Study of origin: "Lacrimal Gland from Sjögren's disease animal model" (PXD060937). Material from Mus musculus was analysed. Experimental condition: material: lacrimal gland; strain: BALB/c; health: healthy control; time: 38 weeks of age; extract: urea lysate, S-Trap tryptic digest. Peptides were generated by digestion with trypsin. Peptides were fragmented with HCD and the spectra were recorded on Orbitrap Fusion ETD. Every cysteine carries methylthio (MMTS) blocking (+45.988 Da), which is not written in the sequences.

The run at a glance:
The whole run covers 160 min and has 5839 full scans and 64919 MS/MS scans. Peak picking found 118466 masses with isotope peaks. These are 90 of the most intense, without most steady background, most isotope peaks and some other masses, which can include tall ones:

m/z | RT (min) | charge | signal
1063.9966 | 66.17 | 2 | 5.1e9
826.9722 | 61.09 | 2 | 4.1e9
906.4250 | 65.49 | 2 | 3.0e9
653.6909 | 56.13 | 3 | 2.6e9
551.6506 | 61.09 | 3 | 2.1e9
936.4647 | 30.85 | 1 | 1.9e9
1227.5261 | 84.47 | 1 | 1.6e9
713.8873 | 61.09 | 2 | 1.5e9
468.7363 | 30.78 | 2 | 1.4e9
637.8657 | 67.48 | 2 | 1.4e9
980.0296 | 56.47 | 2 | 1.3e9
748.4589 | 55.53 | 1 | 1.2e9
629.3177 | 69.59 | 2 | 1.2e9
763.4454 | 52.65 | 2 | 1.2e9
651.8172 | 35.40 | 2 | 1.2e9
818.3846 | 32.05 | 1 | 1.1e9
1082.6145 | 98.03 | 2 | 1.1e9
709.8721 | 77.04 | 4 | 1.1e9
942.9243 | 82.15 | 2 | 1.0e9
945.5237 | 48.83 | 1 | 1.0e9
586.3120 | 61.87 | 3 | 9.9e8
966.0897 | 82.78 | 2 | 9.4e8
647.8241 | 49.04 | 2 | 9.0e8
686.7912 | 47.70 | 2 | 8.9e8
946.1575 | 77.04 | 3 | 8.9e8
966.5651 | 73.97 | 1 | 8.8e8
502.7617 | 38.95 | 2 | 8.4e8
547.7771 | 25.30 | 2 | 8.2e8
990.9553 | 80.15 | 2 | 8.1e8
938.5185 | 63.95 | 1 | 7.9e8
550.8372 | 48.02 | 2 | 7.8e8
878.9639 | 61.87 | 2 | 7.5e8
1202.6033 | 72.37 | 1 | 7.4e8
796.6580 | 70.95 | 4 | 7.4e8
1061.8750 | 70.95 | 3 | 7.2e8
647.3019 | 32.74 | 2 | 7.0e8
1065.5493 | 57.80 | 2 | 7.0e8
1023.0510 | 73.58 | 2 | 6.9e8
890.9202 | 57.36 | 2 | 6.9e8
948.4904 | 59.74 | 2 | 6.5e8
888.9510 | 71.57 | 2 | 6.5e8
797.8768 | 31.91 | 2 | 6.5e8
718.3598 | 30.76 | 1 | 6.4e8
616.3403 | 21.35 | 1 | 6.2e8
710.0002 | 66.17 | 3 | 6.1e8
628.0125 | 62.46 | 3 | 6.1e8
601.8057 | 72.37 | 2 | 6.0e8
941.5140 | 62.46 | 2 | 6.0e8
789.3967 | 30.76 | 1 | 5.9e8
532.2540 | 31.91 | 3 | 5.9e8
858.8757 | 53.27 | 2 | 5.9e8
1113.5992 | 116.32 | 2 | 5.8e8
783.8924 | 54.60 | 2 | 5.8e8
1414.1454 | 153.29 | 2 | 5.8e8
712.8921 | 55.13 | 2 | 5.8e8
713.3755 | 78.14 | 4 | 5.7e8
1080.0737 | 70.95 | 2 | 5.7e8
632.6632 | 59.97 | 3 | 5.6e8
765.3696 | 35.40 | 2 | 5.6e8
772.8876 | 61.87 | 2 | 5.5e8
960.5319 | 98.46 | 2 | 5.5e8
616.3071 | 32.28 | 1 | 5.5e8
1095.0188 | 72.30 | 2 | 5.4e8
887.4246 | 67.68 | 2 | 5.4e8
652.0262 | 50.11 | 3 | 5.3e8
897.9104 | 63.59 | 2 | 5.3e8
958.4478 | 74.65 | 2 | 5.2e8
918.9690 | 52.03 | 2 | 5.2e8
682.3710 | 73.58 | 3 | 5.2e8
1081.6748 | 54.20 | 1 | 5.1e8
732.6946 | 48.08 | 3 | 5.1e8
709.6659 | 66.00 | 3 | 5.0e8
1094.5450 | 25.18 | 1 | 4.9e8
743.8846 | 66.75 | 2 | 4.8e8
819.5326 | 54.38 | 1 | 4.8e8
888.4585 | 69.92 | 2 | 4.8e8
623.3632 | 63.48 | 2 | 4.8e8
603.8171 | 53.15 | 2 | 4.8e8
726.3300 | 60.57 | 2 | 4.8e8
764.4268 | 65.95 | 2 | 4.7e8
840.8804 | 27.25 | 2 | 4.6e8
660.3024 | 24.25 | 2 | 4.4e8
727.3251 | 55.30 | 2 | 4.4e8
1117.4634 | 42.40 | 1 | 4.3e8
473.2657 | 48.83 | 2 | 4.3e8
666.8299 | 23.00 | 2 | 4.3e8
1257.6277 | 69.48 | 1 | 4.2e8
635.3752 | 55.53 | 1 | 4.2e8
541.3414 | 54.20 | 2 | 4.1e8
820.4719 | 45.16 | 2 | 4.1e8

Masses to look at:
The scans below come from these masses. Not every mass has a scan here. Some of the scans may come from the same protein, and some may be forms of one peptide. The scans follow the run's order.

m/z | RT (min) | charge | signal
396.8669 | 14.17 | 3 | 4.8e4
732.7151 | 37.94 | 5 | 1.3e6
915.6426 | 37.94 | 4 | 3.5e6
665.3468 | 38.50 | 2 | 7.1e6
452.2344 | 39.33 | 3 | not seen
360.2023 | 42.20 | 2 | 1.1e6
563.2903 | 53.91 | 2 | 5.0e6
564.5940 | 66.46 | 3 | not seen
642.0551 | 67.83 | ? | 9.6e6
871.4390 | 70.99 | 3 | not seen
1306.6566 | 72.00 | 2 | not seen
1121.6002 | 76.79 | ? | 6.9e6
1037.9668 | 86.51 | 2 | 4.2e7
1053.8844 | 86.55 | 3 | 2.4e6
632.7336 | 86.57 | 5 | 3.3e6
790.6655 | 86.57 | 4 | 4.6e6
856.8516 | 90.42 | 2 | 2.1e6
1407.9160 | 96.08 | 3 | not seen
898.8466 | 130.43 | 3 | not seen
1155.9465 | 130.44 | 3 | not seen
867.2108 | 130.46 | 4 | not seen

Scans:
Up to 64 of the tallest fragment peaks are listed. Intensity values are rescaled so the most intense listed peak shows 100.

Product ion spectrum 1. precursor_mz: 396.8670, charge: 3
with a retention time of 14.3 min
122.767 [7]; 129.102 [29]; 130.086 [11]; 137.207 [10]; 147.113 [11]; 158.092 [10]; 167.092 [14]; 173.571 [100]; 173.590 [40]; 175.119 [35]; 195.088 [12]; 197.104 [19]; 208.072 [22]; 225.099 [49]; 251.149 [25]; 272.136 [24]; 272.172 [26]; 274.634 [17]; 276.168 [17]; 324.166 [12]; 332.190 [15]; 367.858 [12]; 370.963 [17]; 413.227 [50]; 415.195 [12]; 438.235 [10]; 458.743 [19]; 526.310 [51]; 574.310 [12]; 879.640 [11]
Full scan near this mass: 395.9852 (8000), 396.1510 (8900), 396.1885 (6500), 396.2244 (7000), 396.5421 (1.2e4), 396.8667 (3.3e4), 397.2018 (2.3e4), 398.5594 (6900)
Possible identities:
1. SHVDSHLHTR | 99%
Source protein: Aminomethyltransferase, mitochondrial (Amt, Q8CFA2)
Annotated peaks: y4 at 526.310 | y3 at 413.227 | b2 at 225.099 | y1 at 175.119 | a2 at 197.104 | y2 at 276.168 | y5²⁺ at 332.190 | y9³⁺ at 367.858 | b3 at 324.166 | y1-NH3 at 158.092

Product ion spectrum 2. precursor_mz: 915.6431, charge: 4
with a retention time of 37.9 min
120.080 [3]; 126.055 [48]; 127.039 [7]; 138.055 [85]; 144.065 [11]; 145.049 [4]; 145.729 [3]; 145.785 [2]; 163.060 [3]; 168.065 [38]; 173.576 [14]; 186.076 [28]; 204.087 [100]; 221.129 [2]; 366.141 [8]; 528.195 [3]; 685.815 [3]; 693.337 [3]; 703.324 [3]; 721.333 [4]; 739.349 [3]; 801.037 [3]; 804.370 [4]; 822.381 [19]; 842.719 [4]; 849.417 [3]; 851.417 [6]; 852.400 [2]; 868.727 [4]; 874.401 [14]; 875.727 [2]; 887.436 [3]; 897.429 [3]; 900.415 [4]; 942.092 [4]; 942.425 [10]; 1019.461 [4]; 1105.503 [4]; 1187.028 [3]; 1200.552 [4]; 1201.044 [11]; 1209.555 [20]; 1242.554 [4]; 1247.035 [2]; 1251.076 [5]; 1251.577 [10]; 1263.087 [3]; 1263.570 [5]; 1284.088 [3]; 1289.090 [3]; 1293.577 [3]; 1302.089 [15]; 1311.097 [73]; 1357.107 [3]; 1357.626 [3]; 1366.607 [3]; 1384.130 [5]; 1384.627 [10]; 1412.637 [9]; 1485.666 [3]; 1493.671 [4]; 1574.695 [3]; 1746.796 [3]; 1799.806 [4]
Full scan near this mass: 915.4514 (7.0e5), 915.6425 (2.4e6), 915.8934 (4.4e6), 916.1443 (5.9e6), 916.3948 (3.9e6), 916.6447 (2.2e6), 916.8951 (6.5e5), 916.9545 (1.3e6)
Possible identities:
1. FTFTSHTPGEHQICLHSN(HexNAc3Hex3Fuc1)STK | 90%
Source protein: Transmembrane emp24 domain-containing protein 9 (Tmed9, Q99KF1)
Annotated peaks: HexNAc at 204.087 | HexNAc fragment at 138.055 | Y1²⁺ at 1311.097 | HexNAc-2H2O at 168.065 | HexNAc-H2O at 186.076 | Y0²⁺ at 1209.555 | b7 at 822.381 | Y1³⁺ at 874.401 | HexNAc fragment at 144.065 | Y1+Fuc²⁺ iso1 at 1384.627 | Y2³⁺ iso1 at 942.425 | Y2²⁺ at 1412.637 | HexHexNAc at 366.141 | Y1+Fuc²⁺ at 1384.130 | b6 at 721.333 | Y3²⁺ at 1493.671 | b11 at 1242.554 | b10 at 1105.503 | Y2³⁺ at 942.092 | b7-H2O at 804.370 | Y2+Fuc²⁺ at 1485.666 | a6 at 693.337 | Y4²⁺ at 1574.695 | b6-H2O at 703.324 | b12²⁺ at 685.815 | Hex2HexNAc at 528.195 | imm. F at 120.080 | a2 at 221.129

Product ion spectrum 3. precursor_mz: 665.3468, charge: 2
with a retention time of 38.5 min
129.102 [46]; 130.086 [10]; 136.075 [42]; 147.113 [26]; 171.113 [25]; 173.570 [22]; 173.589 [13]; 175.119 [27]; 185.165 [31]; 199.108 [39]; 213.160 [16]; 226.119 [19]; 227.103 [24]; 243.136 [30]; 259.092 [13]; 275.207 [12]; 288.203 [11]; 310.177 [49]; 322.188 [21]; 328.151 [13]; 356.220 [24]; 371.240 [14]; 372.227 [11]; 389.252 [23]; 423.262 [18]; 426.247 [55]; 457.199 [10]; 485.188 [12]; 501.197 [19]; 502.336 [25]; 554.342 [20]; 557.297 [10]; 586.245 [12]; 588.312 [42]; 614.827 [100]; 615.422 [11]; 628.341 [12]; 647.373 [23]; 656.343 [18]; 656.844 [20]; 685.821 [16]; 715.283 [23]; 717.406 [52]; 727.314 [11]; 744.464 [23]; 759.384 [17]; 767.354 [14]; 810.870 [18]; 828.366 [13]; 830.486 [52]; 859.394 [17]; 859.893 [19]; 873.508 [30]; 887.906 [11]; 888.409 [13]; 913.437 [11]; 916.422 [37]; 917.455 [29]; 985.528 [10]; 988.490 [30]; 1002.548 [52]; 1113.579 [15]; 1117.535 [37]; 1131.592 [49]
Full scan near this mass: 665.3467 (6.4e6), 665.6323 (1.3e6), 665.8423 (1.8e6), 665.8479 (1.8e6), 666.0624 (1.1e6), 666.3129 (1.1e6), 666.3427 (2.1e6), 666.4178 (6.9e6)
Possible identities:
1. LVEASAMQEPVR | 99%
Source protein: Peroxisome assembly protein 12 (Pex12, Q8VC48)
Annotated peaks: y10 at 1117.535 | a2 at 185.165 | y9 at 988.490 | y8 at 917.455 | y1 at 175.119 | p-H2O²⁺ iso1 at 656.844 | p-H2O²⁺ at 656.343 | y6 at 759.384 | b2 at 213.160 | y3 at 371.240 | y5 at 628.341

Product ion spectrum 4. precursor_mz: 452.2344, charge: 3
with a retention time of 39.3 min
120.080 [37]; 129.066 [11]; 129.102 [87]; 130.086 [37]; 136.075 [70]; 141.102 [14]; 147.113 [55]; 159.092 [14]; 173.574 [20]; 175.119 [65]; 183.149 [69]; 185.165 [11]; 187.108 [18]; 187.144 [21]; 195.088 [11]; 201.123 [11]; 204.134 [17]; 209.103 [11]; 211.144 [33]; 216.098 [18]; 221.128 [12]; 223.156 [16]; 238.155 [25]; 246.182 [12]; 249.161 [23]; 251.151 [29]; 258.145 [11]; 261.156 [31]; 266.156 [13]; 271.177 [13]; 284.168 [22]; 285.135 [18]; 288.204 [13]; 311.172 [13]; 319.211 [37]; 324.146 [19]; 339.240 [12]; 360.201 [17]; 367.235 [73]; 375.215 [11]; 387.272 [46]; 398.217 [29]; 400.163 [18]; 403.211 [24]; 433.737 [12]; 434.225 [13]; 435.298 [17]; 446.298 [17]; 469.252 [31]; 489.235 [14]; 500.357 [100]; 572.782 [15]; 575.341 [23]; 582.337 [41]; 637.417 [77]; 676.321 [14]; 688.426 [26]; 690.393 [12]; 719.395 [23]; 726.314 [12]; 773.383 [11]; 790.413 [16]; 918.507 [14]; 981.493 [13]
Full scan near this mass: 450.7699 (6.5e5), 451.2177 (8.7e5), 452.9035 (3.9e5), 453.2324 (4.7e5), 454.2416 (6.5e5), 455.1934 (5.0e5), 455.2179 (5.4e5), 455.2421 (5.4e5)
Possible identities:
1. PLYDFHLAHGGK | 99%
Source protein: Aminomethyltransferase, mitochondrial (Amt, Q8CFA2)
Annotated peaks: y1-H2O at 129.102 | imm. Y at 136.075 | a2 at 183.149 | y1 at 147.113 | y6 at 582.337 | imm. F at 120.080 | y1-NH3 at 130.086 | b2 at 211.144 | y3 at 261.156 | y5 at 469.252 | y4 at 398.217 | y7 at 719.395 | internal DFH at 400.163 | y2-NH3 at 187.108 | y2 at 204.134 | y7²⁺ at 360.201 | y10²⁺ at 572.782 | b4 at 489.235 | y9 at 981.493 | y8²⁺ at 433.737

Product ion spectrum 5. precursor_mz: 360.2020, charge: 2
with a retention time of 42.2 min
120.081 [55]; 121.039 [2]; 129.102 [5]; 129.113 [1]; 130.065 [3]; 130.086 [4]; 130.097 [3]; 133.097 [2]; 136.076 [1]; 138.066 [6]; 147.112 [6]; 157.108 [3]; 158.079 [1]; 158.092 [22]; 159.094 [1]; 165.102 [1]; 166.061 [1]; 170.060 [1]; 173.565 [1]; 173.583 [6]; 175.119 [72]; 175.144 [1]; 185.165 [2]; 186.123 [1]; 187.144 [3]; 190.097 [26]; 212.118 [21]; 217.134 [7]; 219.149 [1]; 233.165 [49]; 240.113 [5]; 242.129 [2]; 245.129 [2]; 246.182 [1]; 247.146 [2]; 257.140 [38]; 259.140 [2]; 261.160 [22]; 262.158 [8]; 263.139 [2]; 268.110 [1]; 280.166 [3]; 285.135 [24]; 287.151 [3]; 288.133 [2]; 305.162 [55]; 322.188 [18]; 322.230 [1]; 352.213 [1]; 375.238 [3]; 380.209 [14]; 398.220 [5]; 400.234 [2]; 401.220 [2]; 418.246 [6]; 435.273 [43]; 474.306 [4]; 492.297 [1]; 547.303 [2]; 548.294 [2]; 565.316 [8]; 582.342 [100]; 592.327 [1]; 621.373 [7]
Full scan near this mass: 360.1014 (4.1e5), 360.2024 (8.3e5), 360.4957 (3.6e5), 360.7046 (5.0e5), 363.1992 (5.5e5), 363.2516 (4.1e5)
Against scan 4, the neutral mass is about 635.29 Da lighter. The peaks in common include that scan's y1, y3, y4 and y6.
Possible identities:
1. HLAHGGK | 80%
2. something unlisted | 20%
Source protein: Aminomethyltransferase, mitochondrial (Amt, Q8CFA2), if the peptide is right
Annotated peaks: y6 at 582.342 | y3 at 261.160 | b3 at 322.188 | y4-H2O at 380.209 | y6-NH3 at 565.316 | y1 at 147.112 | y1-H2O at 129.102 | y4 at 398.220 | y1-NH3 at 130.086 | b6²⁺ at 287.151

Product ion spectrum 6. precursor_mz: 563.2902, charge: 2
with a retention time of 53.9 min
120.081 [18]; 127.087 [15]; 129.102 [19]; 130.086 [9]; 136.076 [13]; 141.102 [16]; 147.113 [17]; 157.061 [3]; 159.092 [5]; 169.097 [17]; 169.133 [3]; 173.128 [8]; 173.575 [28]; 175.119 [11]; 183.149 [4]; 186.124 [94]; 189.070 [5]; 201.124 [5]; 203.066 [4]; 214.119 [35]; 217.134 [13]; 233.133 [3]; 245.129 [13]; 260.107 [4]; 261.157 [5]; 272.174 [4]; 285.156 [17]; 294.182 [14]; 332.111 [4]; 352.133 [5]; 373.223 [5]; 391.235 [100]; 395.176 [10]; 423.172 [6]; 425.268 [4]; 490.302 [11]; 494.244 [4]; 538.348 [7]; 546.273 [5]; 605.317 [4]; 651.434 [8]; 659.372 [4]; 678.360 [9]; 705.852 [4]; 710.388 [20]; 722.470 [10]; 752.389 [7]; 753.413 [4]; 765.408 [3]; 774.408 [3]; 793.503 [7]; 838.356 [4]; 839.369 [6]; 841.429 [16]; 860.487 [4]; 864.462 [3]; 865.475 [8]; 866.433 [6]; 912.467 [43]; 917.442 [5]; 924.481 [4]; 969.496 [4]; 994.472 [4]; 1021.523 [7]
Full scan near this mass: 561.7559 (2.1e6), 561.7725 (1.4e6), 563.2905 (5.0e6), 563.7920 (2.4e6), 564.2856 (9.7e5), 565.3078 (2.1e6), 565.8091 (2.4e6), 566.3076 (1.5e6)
Possible identities:
1. NVAMGYVPFK | 99%
Source protein: Aminomethyltransferase, mitochondrial (Amt, Q8CFA2)
Annotated peaks: y3 at 391.235 | a2 at 186.124 | y8 at 912.467 | b2 at 214.119 | y6 at 710.388 | y1-H2O at 129.102 | imm. F at 120.081 | y1 at 147.113 | b3 at 285.156 | y7 at 841.429 | y2 at 294.182 | internal PF-CO at 217.134 | imm. Y at 136.076 | internal PF at 245.129 | y4 at 490.302 | y1-NH3 at 130.086 | internal AMGY at 423.172 | y3-H2O at 373.223 | internal MGY at 352.133 | internal MG at 189.070 | internal AMG at 260.107

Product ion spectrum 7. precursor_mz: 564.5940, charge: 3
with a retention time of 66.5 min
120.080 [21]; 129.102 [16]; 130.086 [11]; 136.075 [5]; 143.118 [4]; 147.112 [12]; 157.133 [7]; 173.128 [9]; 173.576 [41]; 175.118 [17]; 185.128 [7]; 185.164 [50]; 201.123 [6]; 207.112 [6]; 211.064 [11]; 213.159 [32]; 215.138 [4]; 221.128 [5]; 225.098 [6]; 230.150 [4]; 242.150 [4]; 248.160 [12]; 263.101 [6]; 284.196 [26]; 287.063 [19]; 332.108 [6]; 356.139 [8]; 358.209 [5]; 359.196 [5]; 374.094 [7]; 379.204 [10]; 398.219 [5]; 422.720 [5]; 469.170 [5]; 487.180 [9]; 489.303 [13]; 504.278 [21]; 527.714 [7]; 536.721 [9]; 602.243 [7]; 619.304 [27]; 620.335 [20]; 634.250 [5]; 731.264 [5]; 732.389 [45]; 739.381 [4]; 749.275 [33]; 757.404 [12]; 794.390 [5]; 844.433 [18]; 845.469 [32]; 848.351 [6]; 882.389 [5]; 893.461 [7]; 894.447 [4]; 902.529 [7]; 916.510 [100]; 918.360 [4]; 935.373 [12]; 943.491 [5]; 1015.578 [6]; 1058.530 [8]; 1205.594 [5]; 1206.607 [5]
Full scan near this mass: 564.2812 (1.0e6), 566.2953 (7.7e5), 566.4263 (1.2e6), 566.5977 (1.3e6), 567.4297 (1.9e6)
Possible identities:
1. HCSLFDVSHMLQTK | 99%
Source protein: Aminomethyltransferase, mitochondrial (Amt, Q8CFA2)
Annotated peaks: b6 at 749.275 | imm. F at 120.080 | y5 at 620.335 | b2 at 287.063 | y7 at 844.433 | y1-H2O at 129.102 | y4 at 489.303 | y1 at 147.112 | y2 at 248.160 | b8 at 935.373 | y6 at 757.404 | y1-NH3 at 130.086 | y6²⁺ at 379.204 | b9²⁺ at 536.721 | b4 at 487.180 | internal SHM at 356.139 | y9 at 1058.530 | b3 at 374.094 | b10²⁺ at 602.243 | b9-H2O²⁺ at 527.714 | b7 at 848.351 | y3-NH3 at 359.196 | y7²⁺ at 422.720 | b5 at 634.250 | b4-H2O at 469.170 | b6-H2O at 731.264 | y10 iso1 at 1206.607 | y10 at 1205.594 | y3-H2O at 358.209 | y8 at 943.491 | y6-H2O at 739.381 | y2-H2O at 230.150

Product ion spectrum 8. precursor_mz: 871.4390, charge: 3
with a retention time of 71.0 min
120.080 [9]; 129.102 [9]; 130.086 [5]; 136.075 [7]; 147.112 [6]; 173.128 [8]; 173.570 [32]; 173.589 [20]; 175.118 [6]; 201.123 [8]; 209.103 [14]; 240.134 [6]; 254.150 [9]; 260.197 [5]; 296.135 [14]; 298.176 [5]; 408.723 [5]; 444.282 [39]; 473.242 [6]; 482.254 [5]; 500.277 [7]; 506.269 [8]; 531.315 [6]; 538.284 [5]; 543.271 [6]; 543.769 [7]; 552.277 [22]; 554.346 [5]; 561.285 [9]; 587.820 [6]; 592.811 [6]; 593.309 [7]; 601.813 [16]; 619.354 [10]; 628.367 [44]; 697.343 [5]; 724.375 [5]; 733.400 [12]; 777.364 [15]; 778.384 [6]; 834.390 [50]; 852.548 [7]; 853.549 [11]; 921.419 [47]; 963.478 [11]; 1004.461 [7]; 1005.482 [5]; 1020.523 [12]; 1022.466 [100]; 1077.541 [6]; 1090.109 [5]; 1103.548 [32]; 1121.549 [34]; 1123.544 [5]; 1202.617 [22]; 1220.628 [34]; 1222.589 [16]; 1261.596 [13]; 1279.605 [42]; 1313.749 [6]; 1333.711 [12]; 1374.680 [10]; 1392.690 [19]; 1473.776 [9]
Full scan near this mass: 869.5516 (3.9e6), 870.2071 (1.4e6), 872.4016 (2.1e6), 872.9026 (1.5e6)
Possible identities:
1. AHSPILNTEGTVIGTVTSGCPSPSLK | 99%
Source protein: Aminomethyltransferase, mitochondrial (Amt, Q8CFA2)
Annotated peaks: y10 at 1022.466 | y8 at 834.390 | y9 at 921.419 | y6 at 628.367 | y13 at 1279.605 | y4 at 444.282 | b12 at 1220.628 | b11 at 1121.549 | b11-H2O at 1103.548 | b11-H2O²⁺ at 552.277 | y24²⁺ at 1202.617 | y14 at 1392.690 | y12 at 1222.589 | b12-H2O²⁺ at 601.813 | y7 at 777.364 | b3 at 296.135 | b2 at 209.103 | y13-H2O at 1261.596 | b13 at 1333.711 | b10 at 1020.523 | b7 at 733.400 | b9 at 963.478 | b6 at 619.354 | y14-H2O at 1374.680 | b15-H2O at 1473.776 | y1-H2O at 129.102 | b11²⁺ at 561.285 | internal TV-CO at 173.128 | b5 at 506.269 | internal TV at 201.123 | y10-H2O at 1004.461 | b9-H2O²⁺ at 473.242 | y1 at 147.112 | y5 at 531.315 | internal SPI at 298.176 | b9²⁺ at 482.254 | y2 at 260.197 | b8-H2O²⁺ at 408.723 | y1-NH3 at 130.086

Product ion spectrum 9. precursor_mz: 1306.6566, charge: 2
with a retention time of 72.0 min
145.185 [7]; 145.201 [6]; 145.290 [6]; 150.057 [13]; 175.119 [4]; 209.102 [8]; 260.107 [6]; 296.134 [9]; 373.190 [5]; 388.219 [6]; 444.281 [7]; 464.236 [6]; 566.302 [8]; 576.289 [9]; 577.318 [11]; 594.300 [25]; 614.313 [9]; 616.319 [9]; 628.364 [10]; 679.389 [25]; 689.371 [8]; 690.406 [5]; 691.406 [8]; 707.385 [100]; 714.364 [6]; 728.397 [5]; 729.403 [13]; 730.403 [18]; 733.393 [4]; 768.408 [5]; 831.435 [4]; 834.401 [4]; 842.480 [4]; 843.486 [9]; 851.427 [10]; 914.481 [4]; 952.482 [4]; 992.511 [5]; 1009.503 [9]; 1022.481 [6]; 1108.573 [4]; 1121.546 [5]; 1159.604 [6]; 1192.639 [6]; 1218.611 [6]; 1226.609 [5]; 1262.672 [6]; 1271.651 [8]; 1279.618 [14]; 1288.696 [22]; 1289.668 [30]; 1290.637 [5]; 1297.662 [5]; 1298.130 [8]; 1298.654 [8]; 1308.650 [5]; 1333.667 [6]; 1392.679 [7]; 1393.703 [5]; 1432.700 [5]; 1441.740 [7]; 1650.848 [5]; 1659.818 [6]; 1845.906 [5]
Same neutral mass as scan 8, at another charge. Shared peaks include scan 8's b7, b11, y4, y6, y8, y10, y13 and y14.
Possible identities:
1. AHSPILNTEGTVIGTVTSGCPSPSLK | 90%
Source protein: Aminomethyltransferase, mitochondrial (Amt, Q8CFA2)
Annotated peaks: y13 at 1279.618 | y6 at 628.364 | b3 at 296.134 | b2 at 209.102 | p-NH3²⁺ at 1298.130 | y4 at 444.281 | y14 at 1392.679 | y10 at 1022.481 | p-H2O²⁺ at 1297.662 | b11 at 1121.546 | b7 at 733.393 | y8 at 834.401

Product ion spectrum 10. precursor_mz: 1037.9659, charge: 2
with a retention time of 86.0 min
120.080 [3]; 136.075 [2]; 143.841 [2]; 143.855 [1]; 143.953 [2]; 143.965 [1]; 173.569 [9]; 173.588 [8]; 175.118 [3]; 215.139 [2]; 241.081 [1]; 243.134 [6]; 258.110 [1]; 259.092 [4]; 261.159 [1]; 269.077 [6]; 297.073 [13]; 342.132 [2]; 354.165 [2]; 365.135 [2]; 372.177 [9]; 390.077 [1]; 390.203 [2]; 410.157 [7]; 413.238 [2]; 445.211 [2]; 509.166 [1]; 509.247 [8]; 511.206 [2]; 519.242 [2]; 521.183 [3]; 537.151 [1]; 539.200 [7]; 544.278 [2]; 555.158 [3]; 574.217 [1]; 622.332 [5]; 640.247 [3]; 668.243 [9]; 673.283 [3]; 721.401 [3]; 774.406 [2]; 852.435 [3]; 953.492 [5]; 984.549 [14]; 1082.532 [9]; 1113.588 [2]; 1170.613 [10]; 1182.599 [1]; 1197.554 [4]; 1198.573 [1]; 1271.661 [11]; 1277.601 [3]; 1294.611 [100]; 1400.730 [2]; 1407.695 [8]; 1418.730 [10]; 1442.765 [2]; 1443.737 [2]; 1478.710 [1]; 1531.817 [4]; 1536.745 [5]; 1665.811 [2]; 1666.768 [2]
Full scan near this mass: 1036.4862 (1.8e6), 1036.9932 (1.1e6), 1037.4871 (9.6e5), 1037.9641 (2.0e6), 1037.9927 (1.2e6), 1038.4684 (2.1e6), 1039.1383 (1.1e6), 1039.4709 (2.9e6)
Possible identities:
1. CFIEEIPDETMVIGNYR | 99%
Source protein: Transmembrane emp24 domain-containing protein 9 (Tmed9, Q99KF1) (or a close relative)
Annotated peaks: y11 at 1294.611 | b2 at 297.073 | internal IEE at 372.177 | y9 at 1082.532 | b5 at 668.243 | y12 at 1407.695 | y4 at 509.247 | b4 at 539.200 | b3 at 410.157 | a2 at 269.077 | internal IE at 243.134 | y5 at 622.332 | y8 at 953.492 | y13 at 1536.745 | internal EE at 259.092 | y10 at 1197.554 | imm. F at 120.080 | internal PDETMV at 673.283 | y7 at 852.435 | y6 at 721.401 | a5 at 640.247 | y1 at 175.118 | a4 at 511.206 | internal IE-CO at 215.139 | imm. Y at 136.075 | internal PDE at 342.132 | internal IEE-H2O at 354.165 | internal FIEE at 519.242 | internal FIE at 390.203 | internal PDETM at 574.217 | internal EE-H2O at 241.081 | internal FI at 261.159

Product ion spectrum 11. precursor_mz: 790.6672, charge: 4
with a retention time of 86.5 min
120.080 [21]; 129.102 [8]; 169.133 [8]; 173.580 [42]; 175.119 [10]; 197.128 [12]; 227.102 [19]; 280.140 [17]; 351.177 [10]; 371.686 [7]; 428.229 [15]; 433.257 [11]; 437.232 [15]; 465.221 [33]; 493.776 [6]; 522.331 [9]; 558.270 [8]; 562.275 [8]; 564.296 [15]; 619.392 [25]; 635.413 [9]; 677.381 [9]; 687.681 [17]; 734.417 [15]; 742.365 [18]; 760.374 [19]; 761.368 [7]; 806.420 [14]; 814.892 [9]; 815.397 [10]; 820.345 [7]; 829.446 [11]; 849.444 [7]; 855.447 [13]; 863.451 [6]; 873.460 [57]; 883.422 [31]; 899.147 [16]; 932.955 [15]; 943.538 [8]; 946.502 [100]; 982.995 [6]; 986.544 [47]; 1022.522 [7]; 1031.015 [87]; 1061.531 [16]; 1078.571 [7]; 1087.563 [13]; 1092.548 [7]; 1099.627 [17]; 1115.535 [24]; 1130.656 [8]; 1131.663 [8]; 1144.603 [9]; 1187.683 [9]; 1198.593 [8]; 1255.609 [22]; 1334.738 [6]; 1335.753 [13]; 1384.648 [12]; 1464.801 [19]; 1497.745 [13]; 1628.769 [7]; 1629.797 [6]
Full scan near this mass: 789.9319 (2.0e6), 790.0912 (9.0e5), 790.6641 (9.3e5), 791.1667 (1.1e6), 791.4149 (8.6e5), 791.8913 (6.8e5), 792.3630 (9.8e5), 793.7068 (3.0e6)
Possible identities:
1. AAHANPPTLLLPVVHMLEGHDPDDLAFLR | 99%
Source protein: Mannosyl-oligosaccharide glucosidase (Mogs, Q80UM7)
Annotated peaks: y8 at 946.502 | y18²⁺ at 1031.015 | b9 at 873.460 | b10 at 986.544 | b5 at 465.221 | y15²⁺ at 883.422 | y5 at 619.392 | y11 at 1255.609 | imm. F at 120.080 | b8 at 760.374 | b8-H2O at 742.365 | b11 at 1099.627 | b3 at 280.140 | y18³⁺ at 687.681 | y9 at 1061.531 | y24³⁺ at 899.147 | y6 at 734.417 | b9-H2O²⁺ at 428.229 | y16²⁺ at 932.955 | b9²⁺ at 437.232 | internal PVVHM at 564.296 | y13 at 1497.745 | y19²⁺ at 1087.563 | b9-H2O at 855.447 | y12 at 1384.648 | internal PV at 197.128 | internal PVVH at 433.257 | y14²⁺ iso1 at 815.397 | y1 at 175.119 | b4 at 351.177 | internal PVVHML at 677.381 | y14²⁺ at 814.892 | internal PPTLL at 522.331 | internal PPTLLL at 635.413 | y10 at 1198.593 | b6 at 562.275 | internal PV-CO at 169.133 | y14 at 1628.769 | y7 at 849.444 | b8-H2O²⁺ at 371.686 | b10²⁺ at 493.776

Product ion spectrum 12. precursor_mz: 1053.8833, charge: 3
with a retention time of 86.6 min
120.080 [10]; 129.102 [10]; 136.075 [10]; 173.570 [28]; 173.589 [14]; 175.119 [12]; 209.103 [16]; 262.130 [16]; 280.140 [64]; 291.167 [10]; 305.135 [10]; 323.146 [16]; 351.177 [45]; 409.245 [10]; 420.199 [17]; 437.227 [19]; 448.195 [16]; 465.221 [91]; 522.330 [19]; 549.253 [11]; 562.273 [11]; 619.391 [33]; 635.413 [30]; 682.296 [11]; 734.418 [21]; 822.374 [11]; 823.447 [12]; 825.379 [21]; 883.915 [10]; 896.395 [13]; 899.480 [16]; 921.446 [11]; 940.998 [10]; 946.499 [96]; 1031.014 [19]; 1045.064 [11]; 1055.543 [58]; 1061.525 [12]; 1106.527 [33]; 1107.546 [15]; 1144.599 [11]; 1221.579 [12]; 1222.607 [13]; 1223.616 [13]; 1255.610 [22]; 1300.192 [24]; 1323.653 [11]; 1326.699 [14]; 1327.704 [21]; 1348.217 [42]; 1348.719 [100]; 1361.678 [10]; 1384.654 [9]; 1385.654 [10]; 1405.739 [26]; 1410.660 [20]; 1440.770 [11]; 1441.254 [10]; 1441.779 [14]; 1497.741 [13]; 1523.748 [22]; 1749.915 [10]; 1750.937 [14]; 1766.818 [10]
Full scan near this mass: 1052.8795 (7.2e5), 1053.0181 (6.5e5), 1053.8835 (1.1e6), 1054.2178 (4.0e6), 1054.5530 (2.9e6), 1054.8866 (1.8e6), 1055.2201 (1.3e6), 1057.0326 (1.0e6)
Same neutral mass as scan 11, at another charge and at about the same time. The peaks in common include scan 11's y5, y6, y8, y9, y11, y12, y13 and y18²⁺.
Possible identities:
1. AAHANPPTLLLPVVHMLEGHDPDDLAFLR | 99%
Source protein: Mannosyl-oligosaccharide glucosidase (Mogs, Q80UM7)
Annotated peaks: y24²⁺ iso1 at 1348.719 | y8 at 946.499 | b5 at 465.221 | b3 at 280.140 | b4 at 351.177 | y24²⁺ at 1348.217 | y5 at 619.391 | internal PPTLLL at 635.413 | y11 at 1255.610 | y6 at 734.418 | y18²⁺ at 1031.014 | internal PPTLL at 522.330 | a5 at 437.227 | internal HANP at 420.199 | b5-NH3 at 448.195 | internal HAN at 323.146 | b3-H2O at 262.130 | internal AH at 209.103 | y13 at 1497.741 | y1 at 175.119 | y9 at 1061.525 | b16-NH3²⁺ at 823.447 | y26²⁺ at 1440.770 | b6 at 562.273 | y12 iso1 at 1385.654 | internal PPTL at 409.245 | imm. F at 120.080 | y12 at 1384.654

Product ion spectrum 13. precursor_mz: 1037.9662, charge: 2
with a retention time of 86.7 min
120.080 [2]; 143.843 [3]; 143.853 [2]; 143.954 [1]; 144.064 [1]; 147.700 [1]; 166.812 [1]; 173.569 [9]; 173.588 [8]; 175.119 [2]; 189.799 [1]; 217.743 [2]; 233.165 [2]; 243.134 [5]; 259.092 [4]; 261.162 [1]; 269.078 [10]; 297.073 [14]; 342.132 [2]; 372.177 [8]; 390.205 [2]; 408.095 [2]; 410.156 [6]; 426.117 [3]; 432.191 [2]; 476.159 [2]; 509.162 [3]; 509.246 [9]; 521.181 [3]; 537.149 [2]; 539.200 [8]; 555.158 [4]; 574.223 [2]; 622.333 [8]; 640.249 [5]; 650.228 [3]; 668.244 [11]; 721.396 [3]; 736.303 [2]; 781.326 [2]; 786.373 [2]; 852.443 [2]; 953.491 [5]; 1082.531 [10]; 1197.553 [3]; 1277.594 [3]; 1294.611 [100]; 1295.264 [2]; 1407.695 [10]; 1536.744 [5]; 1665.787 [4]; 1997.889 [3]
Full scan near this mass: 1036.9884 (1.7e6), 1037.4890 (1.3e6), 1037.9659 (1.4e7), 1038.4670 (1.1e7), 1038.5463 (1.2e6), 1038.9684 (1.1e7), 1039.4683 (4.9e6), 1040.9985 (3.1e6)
Same precursor as scan 10. The peaks in common include scan 10's y6, y7, y8, y9, y10, y11, y12 and y13.
Possible identities:
1. CFIEEIPDETMVIGNYR | 99%
Source protein: Transmembrane emp24 domain-containing protein 9 (Tmed9, Q99KF1) (or a close relative)
Annotated peaks: y11 at 1294.611 | b2 at 297.073 | b5 at 668.244 | y12 at 1407.695 | a2 at 269.078 | y9 at 1082.531 | y4 at 509.246 | internal IEE at 372.177 | y5 at 622.333 | b4 at 539.200 | b3 at 410.156 | internal IE at 243.134 | y8 at 953.491 | a5 at 640.249 | y13 at 1536.744 | internal EE at 259.092 | y14 at 1665.787 | y6 at 721.396 | y10 at 1197.553 | b4-H2O at 521.181 | b5-H2O at 650.228 | y11-NH3 at 1277.594 | internal FI-CO at 233.165 | internal PDETM at 574.223 | y1 at 175.119 | y7 at 852.443 | internal PDE at 342.132 | b6 at 781.326 | internal FIE at 390.205 | imm. F at 120.080 | internal FI at 261.162

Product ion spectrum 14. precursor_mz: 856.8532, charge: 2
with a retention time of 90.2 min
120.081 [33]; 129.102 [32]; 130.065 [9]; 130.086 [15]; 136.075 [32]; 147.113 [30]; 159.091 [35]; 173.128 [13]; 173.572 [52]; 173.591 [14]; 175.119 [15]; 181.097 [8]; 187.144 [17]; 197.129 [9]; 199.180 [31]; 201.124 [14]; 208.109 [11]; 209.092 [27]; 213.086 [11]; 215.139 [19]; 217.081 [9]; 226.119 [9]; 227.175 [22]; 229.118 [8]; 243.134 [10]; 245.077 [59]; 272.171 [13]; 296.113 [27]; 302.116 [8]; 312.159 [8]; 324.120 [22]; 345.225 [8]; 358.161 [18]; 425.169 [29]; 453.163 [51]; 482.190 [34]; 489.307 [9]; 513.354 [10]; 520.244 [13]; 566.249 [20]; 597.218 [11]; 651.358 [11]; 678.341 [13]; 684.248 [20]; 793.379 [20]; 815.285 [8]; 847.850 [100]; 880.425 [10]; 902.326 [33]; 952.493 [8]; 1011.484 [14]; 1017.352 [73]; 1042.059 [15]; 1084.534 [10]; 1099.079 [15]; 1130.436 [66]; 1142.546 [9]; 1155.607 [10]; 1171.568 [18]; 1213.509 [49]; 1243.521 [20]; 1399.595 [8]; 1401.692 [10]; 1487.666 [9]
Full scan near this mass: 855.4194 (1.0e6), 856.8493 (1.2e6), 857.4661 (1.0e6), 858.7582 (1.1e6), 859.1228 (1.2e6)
Possible identities:
1. QPDELLDSMSDWCK | 99%
Source protein: Oligoribonuclease, mitochondrial (Rexo2, Q9D8S4)
Annotated peaks: p-H2O²⁺ at 847.850 | y8 at 1017.352 | y9 at 1130.436 | internal DE at 245.077 | b4-NH3 at 453.163 | b11-H2O at 1213.509 | imm. W at 159.091 | y3 at 482.190 | y7 at 902.326 | y1-H2O at 129.102 | internal LL-CO at 199.180 | y1 at 147.113 | y2 at 296.113 | b2-NH3 at 209.092 | internal LL at 227.175 | b3-NH3 at 324.120 | y5 at 684.248 | b7-H2O at 793.379 | b5-NH3 at 566.249 | y10 at 1243.521 | internal EL-CO at 215.139 | internal DEL at 358.161 | y1-NH3 at 130.086 | internal LD-CO at 201.124 | b6-H2O at 678.341 | b2-H2O at 208.109 | y4 at 597.218 | internal PD at 213.086 | internal EL at 243.134 | b2 at 226.119 | internal DE-CO at 217.081 | b12-H2O at 1399.595 | internal DW at 302.116 | y6 at 815.285 | internal LD at 229.118

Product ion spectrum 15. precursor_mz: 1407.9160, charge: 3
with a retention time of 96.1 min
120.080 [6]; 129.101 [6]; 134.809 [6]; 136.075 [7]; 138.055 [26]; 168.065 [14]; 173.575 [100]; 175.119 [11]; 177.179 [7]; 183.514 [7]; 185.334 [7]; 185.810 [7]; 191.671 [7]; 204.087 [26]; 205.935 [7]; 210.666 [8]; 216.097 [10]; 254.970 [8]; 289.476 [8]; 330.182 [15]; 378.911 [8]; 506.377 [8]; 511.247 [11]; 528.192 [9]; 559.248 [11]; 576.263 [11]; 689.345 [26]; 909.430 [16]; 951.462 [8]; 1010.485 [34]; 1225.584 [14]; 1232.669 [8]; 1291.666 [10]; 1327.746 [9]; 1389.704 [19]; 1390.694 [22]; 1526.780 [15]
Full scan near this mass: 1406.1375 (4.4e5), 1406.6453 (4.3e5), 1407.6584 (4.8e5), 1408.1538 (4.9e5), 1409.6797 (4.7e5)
Possible identities: no confident match

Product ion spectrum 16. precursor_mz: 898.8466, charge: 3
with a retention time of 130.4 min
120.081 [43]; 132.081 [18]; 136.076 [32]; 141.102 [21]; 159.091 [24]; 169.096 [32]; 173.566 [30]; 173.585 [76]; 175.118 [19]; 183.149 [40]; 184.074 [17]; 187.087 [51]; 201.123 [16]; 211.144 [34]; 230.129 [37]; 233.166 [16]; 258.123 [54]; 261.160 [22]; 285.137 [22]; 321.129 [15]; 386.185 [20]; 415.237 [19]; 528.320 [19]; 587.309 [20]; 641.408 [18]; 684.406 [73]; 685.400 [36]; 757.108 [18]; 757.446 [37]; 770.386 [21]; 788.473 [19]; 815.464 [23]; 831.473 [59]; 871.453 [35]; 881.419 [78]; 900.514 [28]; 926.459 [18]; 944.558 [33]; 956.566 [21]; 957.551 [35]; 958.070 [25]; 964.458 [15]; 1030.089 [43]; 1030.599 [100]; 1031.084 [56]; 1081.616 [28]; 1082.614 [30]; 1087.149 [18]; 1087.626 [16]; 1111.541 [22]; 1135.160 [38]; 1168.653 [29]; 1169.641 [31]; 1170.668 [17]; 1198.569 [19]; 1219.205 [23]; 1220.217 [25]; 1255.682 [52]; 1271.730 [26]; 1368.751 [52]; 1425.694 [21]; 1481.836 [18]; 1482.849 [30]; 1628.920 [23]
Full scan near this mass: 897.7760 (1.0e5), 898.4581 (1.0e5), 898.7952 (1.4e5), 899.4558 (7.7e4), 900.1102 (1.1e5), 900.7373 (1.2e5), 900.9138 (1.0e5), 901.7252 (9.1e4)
Possible identities:
1. AWPAPLFGLLFLLSSHLFPLEAVR | 99%
Source protein: Membrane-bound acylglycerophosphatidylinositol O-acyltransferase MBOAT7 (Mboat7, Q8CHK3)
Annotated peaks: y18²⁺ iso1 at 1030.599 | y6 at 684.406 | y7 at 831.473 | b2 at 258.123 | y12 at 1368.751 | y11 at 1255.682 | y18²⁺ at 1030.089 | imm. F at 120.081 | y20²⁺ at 1135.160 | a2 at 230.129 | y8 at 944.558 | y9 iso1 at 1082.614 | y13 iso1 at 1482.849 | y10 at 1168.653 | y9 at 1081.616 | imm. W at 159.091 | y14 at 1628.920 | y22²⁺ at 1219.205 | y17²⁺ at 956.566 | internal PLFG at 415.237 | y1 at 175.118 | internal PLFGL at 528.320 | y13 at 1481.836 | y21²⁺ at 1170.668

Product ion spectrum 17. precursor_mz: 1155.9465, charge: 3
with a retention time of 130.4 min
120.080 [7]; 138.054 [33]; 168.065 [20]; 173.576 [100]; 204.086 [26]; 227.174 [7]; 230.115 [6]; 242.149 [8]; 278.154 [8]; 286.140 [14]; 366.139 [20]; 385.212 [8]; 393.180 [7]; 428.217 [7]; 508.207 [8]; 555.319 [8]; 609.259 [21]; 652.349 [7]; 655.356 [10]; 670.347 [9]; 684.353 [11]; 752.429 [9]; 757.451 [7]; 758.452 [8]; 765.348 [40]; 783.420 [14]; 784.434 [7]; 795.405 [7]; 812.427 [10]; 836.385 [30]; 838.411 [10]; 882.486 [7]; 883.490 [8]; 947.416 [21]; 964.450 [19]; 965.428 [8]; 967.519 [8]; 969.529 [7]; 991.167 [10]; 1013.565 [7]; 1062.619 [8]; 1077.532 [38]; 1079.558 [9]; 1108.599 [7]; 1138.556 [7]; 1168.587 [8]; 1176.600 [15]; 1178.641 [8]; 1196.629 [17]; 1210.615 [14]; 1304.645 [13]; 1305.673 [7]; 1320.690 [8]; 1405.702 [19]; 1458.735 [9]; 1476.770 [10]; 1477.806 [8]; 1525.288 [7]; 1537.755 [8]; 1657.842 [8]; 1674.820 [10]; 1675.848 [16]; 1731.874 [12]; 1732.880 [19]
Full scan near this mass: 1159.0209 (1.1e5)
Possible identities:
1. GLDVGLEVVENALLALQGPTATQVLQAGVTDDMK | 99%
Source protein: Aminomethyltransferase, mitochondrial (Amt, Q8CFA2)
Annotated peaks: y7 at 765.348 | y10 at 1077.532 | y8 at 836.385 | y9-NH3 at 947.416 | y5 at 609.259 | y13 at 1405.702 | y9 at 964.450 | y17 iso1 at 1732.880 | b12 at 1196.629 | y11 at 1176.600 | b8 at 783.420 | b3 at 286.140 | y12 at 1304.645 | y17 at 1731.874 | b7 at 684.353 | b15-NH3 at 1476.770 | y16 at 1674.820 | y14-H2O at 1458.735 | y2 at 278.154 | b6 at 555.319 | b4 at 385.212 | internal LQ at 242.149 | y4 at 508.207 | y16-NH3 at 1657.842 | b9 iso1 at 883.490 | internal ENAL at 428.217 | y3 at 393.180 | internal LL at 227.174 | b9 at 882.486 | internal TQ at 230.115

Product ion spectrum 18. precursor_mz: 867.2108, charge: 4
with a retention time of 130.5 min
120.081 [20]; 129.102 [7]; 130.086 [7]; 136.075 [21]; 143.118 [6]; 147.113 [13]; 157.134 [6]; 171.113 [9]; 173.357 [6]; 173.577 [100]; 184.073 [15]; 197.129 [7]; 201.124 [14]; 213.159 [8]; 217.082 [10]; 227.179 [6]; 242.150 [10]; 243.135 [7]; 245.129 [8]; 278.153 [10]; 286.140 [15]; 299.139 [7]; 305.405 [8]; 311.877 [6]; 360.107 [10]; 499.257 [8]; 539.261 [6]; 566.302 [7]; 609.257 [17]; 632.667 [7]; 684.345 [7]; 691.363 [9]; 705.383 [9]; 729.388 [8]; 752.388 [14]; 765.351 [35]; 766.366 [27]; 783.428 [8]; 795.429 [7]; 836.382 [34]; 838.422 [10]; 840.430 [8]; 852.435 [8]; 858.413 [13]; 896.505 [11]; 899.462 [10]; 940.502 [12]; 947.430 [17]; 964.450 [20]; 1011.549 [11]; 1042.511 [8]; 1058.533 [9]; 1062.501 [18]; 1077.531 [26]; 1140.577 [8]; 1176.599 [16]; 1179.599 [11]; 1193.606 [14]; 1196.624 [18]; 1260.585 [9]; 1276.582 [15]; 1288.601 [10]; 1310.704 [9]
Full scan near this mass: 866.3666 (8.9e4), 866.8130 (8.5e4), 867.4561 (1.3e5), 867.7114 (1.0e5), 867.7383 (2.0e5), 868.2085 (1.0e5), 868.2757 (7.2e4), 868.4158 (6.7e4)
Same neutral mass as scan 17, at another charge and at about the same time. Shared peaks include scan 17's b12, y2, y5, y7, y8, y9, y10 and y11.
Possible identities:
1. GLDVGLEVVENALLALQGPTATQVLQAGVTDDMK | 90%
Source protein: Aminomethyltransferase, mitochondrial (Amt, Q8CFA2)
Annotated peaks: y7 at 765.351 | y8 at 836.382 | y10 at 1077.531 | y9 at 964.450 | b12 at 1196.624 | y9-NH3 at 947.430 | y5 at 609.257 | y11 at 1176.599 | b3 at 286.140 | y1 at 147.113 | b12-NH3 at 1179.599 | b10 at 1011.549 | y2 at 278.153 | b2 at 171.113 | b8 at 783.428 | y1-H2O at 129.102 | b7 at 684.345 | y1-NH3 at 130.086 | y10²⁺ at 539.261 | a2 at 143.118

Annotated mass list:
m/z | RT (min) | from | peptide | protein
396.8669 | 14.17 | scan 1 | SHVDSHLHTR | Amt
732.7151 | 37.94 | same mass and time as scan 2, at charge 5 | FTFTSHTPGEHQICLHSN(HexNAc3Hex3Fuc1)STK | Tmed9
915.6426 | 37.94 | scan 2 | FTFTSHTPGEHQICLHSN(HexNAc3Hex3Fuc1)STK | Tmed9
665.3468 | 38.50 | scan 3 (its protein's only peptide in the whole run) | LVEASAMQEPVR | Pex12 (rests on one peptide)
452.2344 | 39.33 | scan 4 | PLYDFHLAHGGK | Amt
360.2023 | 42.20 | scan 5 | HLAHGGK (uncertain) | Amt, if the peptide is right
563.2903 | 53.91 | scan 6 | NVAMGYVPFK | Amt
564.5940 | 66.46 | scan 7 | HCSLFDVSHMLQTK | Amt
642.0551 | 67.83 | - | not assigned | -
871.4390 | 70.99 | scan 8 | AHSPILNTEGTVIGTVTSGCPSPSLK | Amt
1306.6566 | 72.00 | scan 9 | AHSPILNTEGTVIGTVTSGCPSPSLK | Amt
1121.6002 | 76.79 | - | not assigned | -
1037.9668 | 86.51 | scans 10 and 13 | CFIEEIPDETMVIGNYR | Tmed9 (or a close relative)
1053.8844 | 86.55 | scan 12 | AAHANPPTLLLPVVHMLEGHDPDDLAFLR | Mogs
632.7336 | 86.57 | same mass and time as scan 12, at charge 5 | AAHANPPTLLLPVVHMLEGHDPDDLAFLR | Mogs
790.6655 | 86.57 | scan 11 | AAHANPPTLLLPVVHMLEGHDPDDLAFLR | Mogs
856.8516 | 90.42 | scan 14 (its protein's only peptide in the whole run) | QPDELLDSMSDWCK | Rexo2 (rests on one peptide)
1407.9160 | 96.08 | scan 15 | not assigned | -
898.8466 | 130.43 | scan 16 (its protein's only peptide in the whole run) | AWPAPLFGLLFLLSSHLFPLEAVR | Mboat7 (rests on one peptide)
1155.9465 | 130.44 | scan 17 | GLDVGLEVVENALLALQGPTATQVLQAGVTDDMK | Amt
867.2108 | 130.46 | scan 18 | GLDVGLEVVENALLALQGPTATQVLQAGVTDDMK | Amt

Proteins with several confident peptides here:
- Scans 1, 4, 6, 7, 8, 9, 17 and 18: 6 peptides of Aminomethyltransferase, mitochondrial (Amt, Q8CFA2). These scans cover residues 37-48, 64-73, 75-88, 167-200, 332-357 and 359-368 of its 403 residues. Scan 5 may belong here too.
- Scans 2, 10 and 13: 2 peptides of Transmembrane emp24 domain-containing protein 9 (Tmed9, Q99KF1). These scans cover residues 49-65 and 108-128 of its 235 residues. 1 of the peptides could also come from a close relative.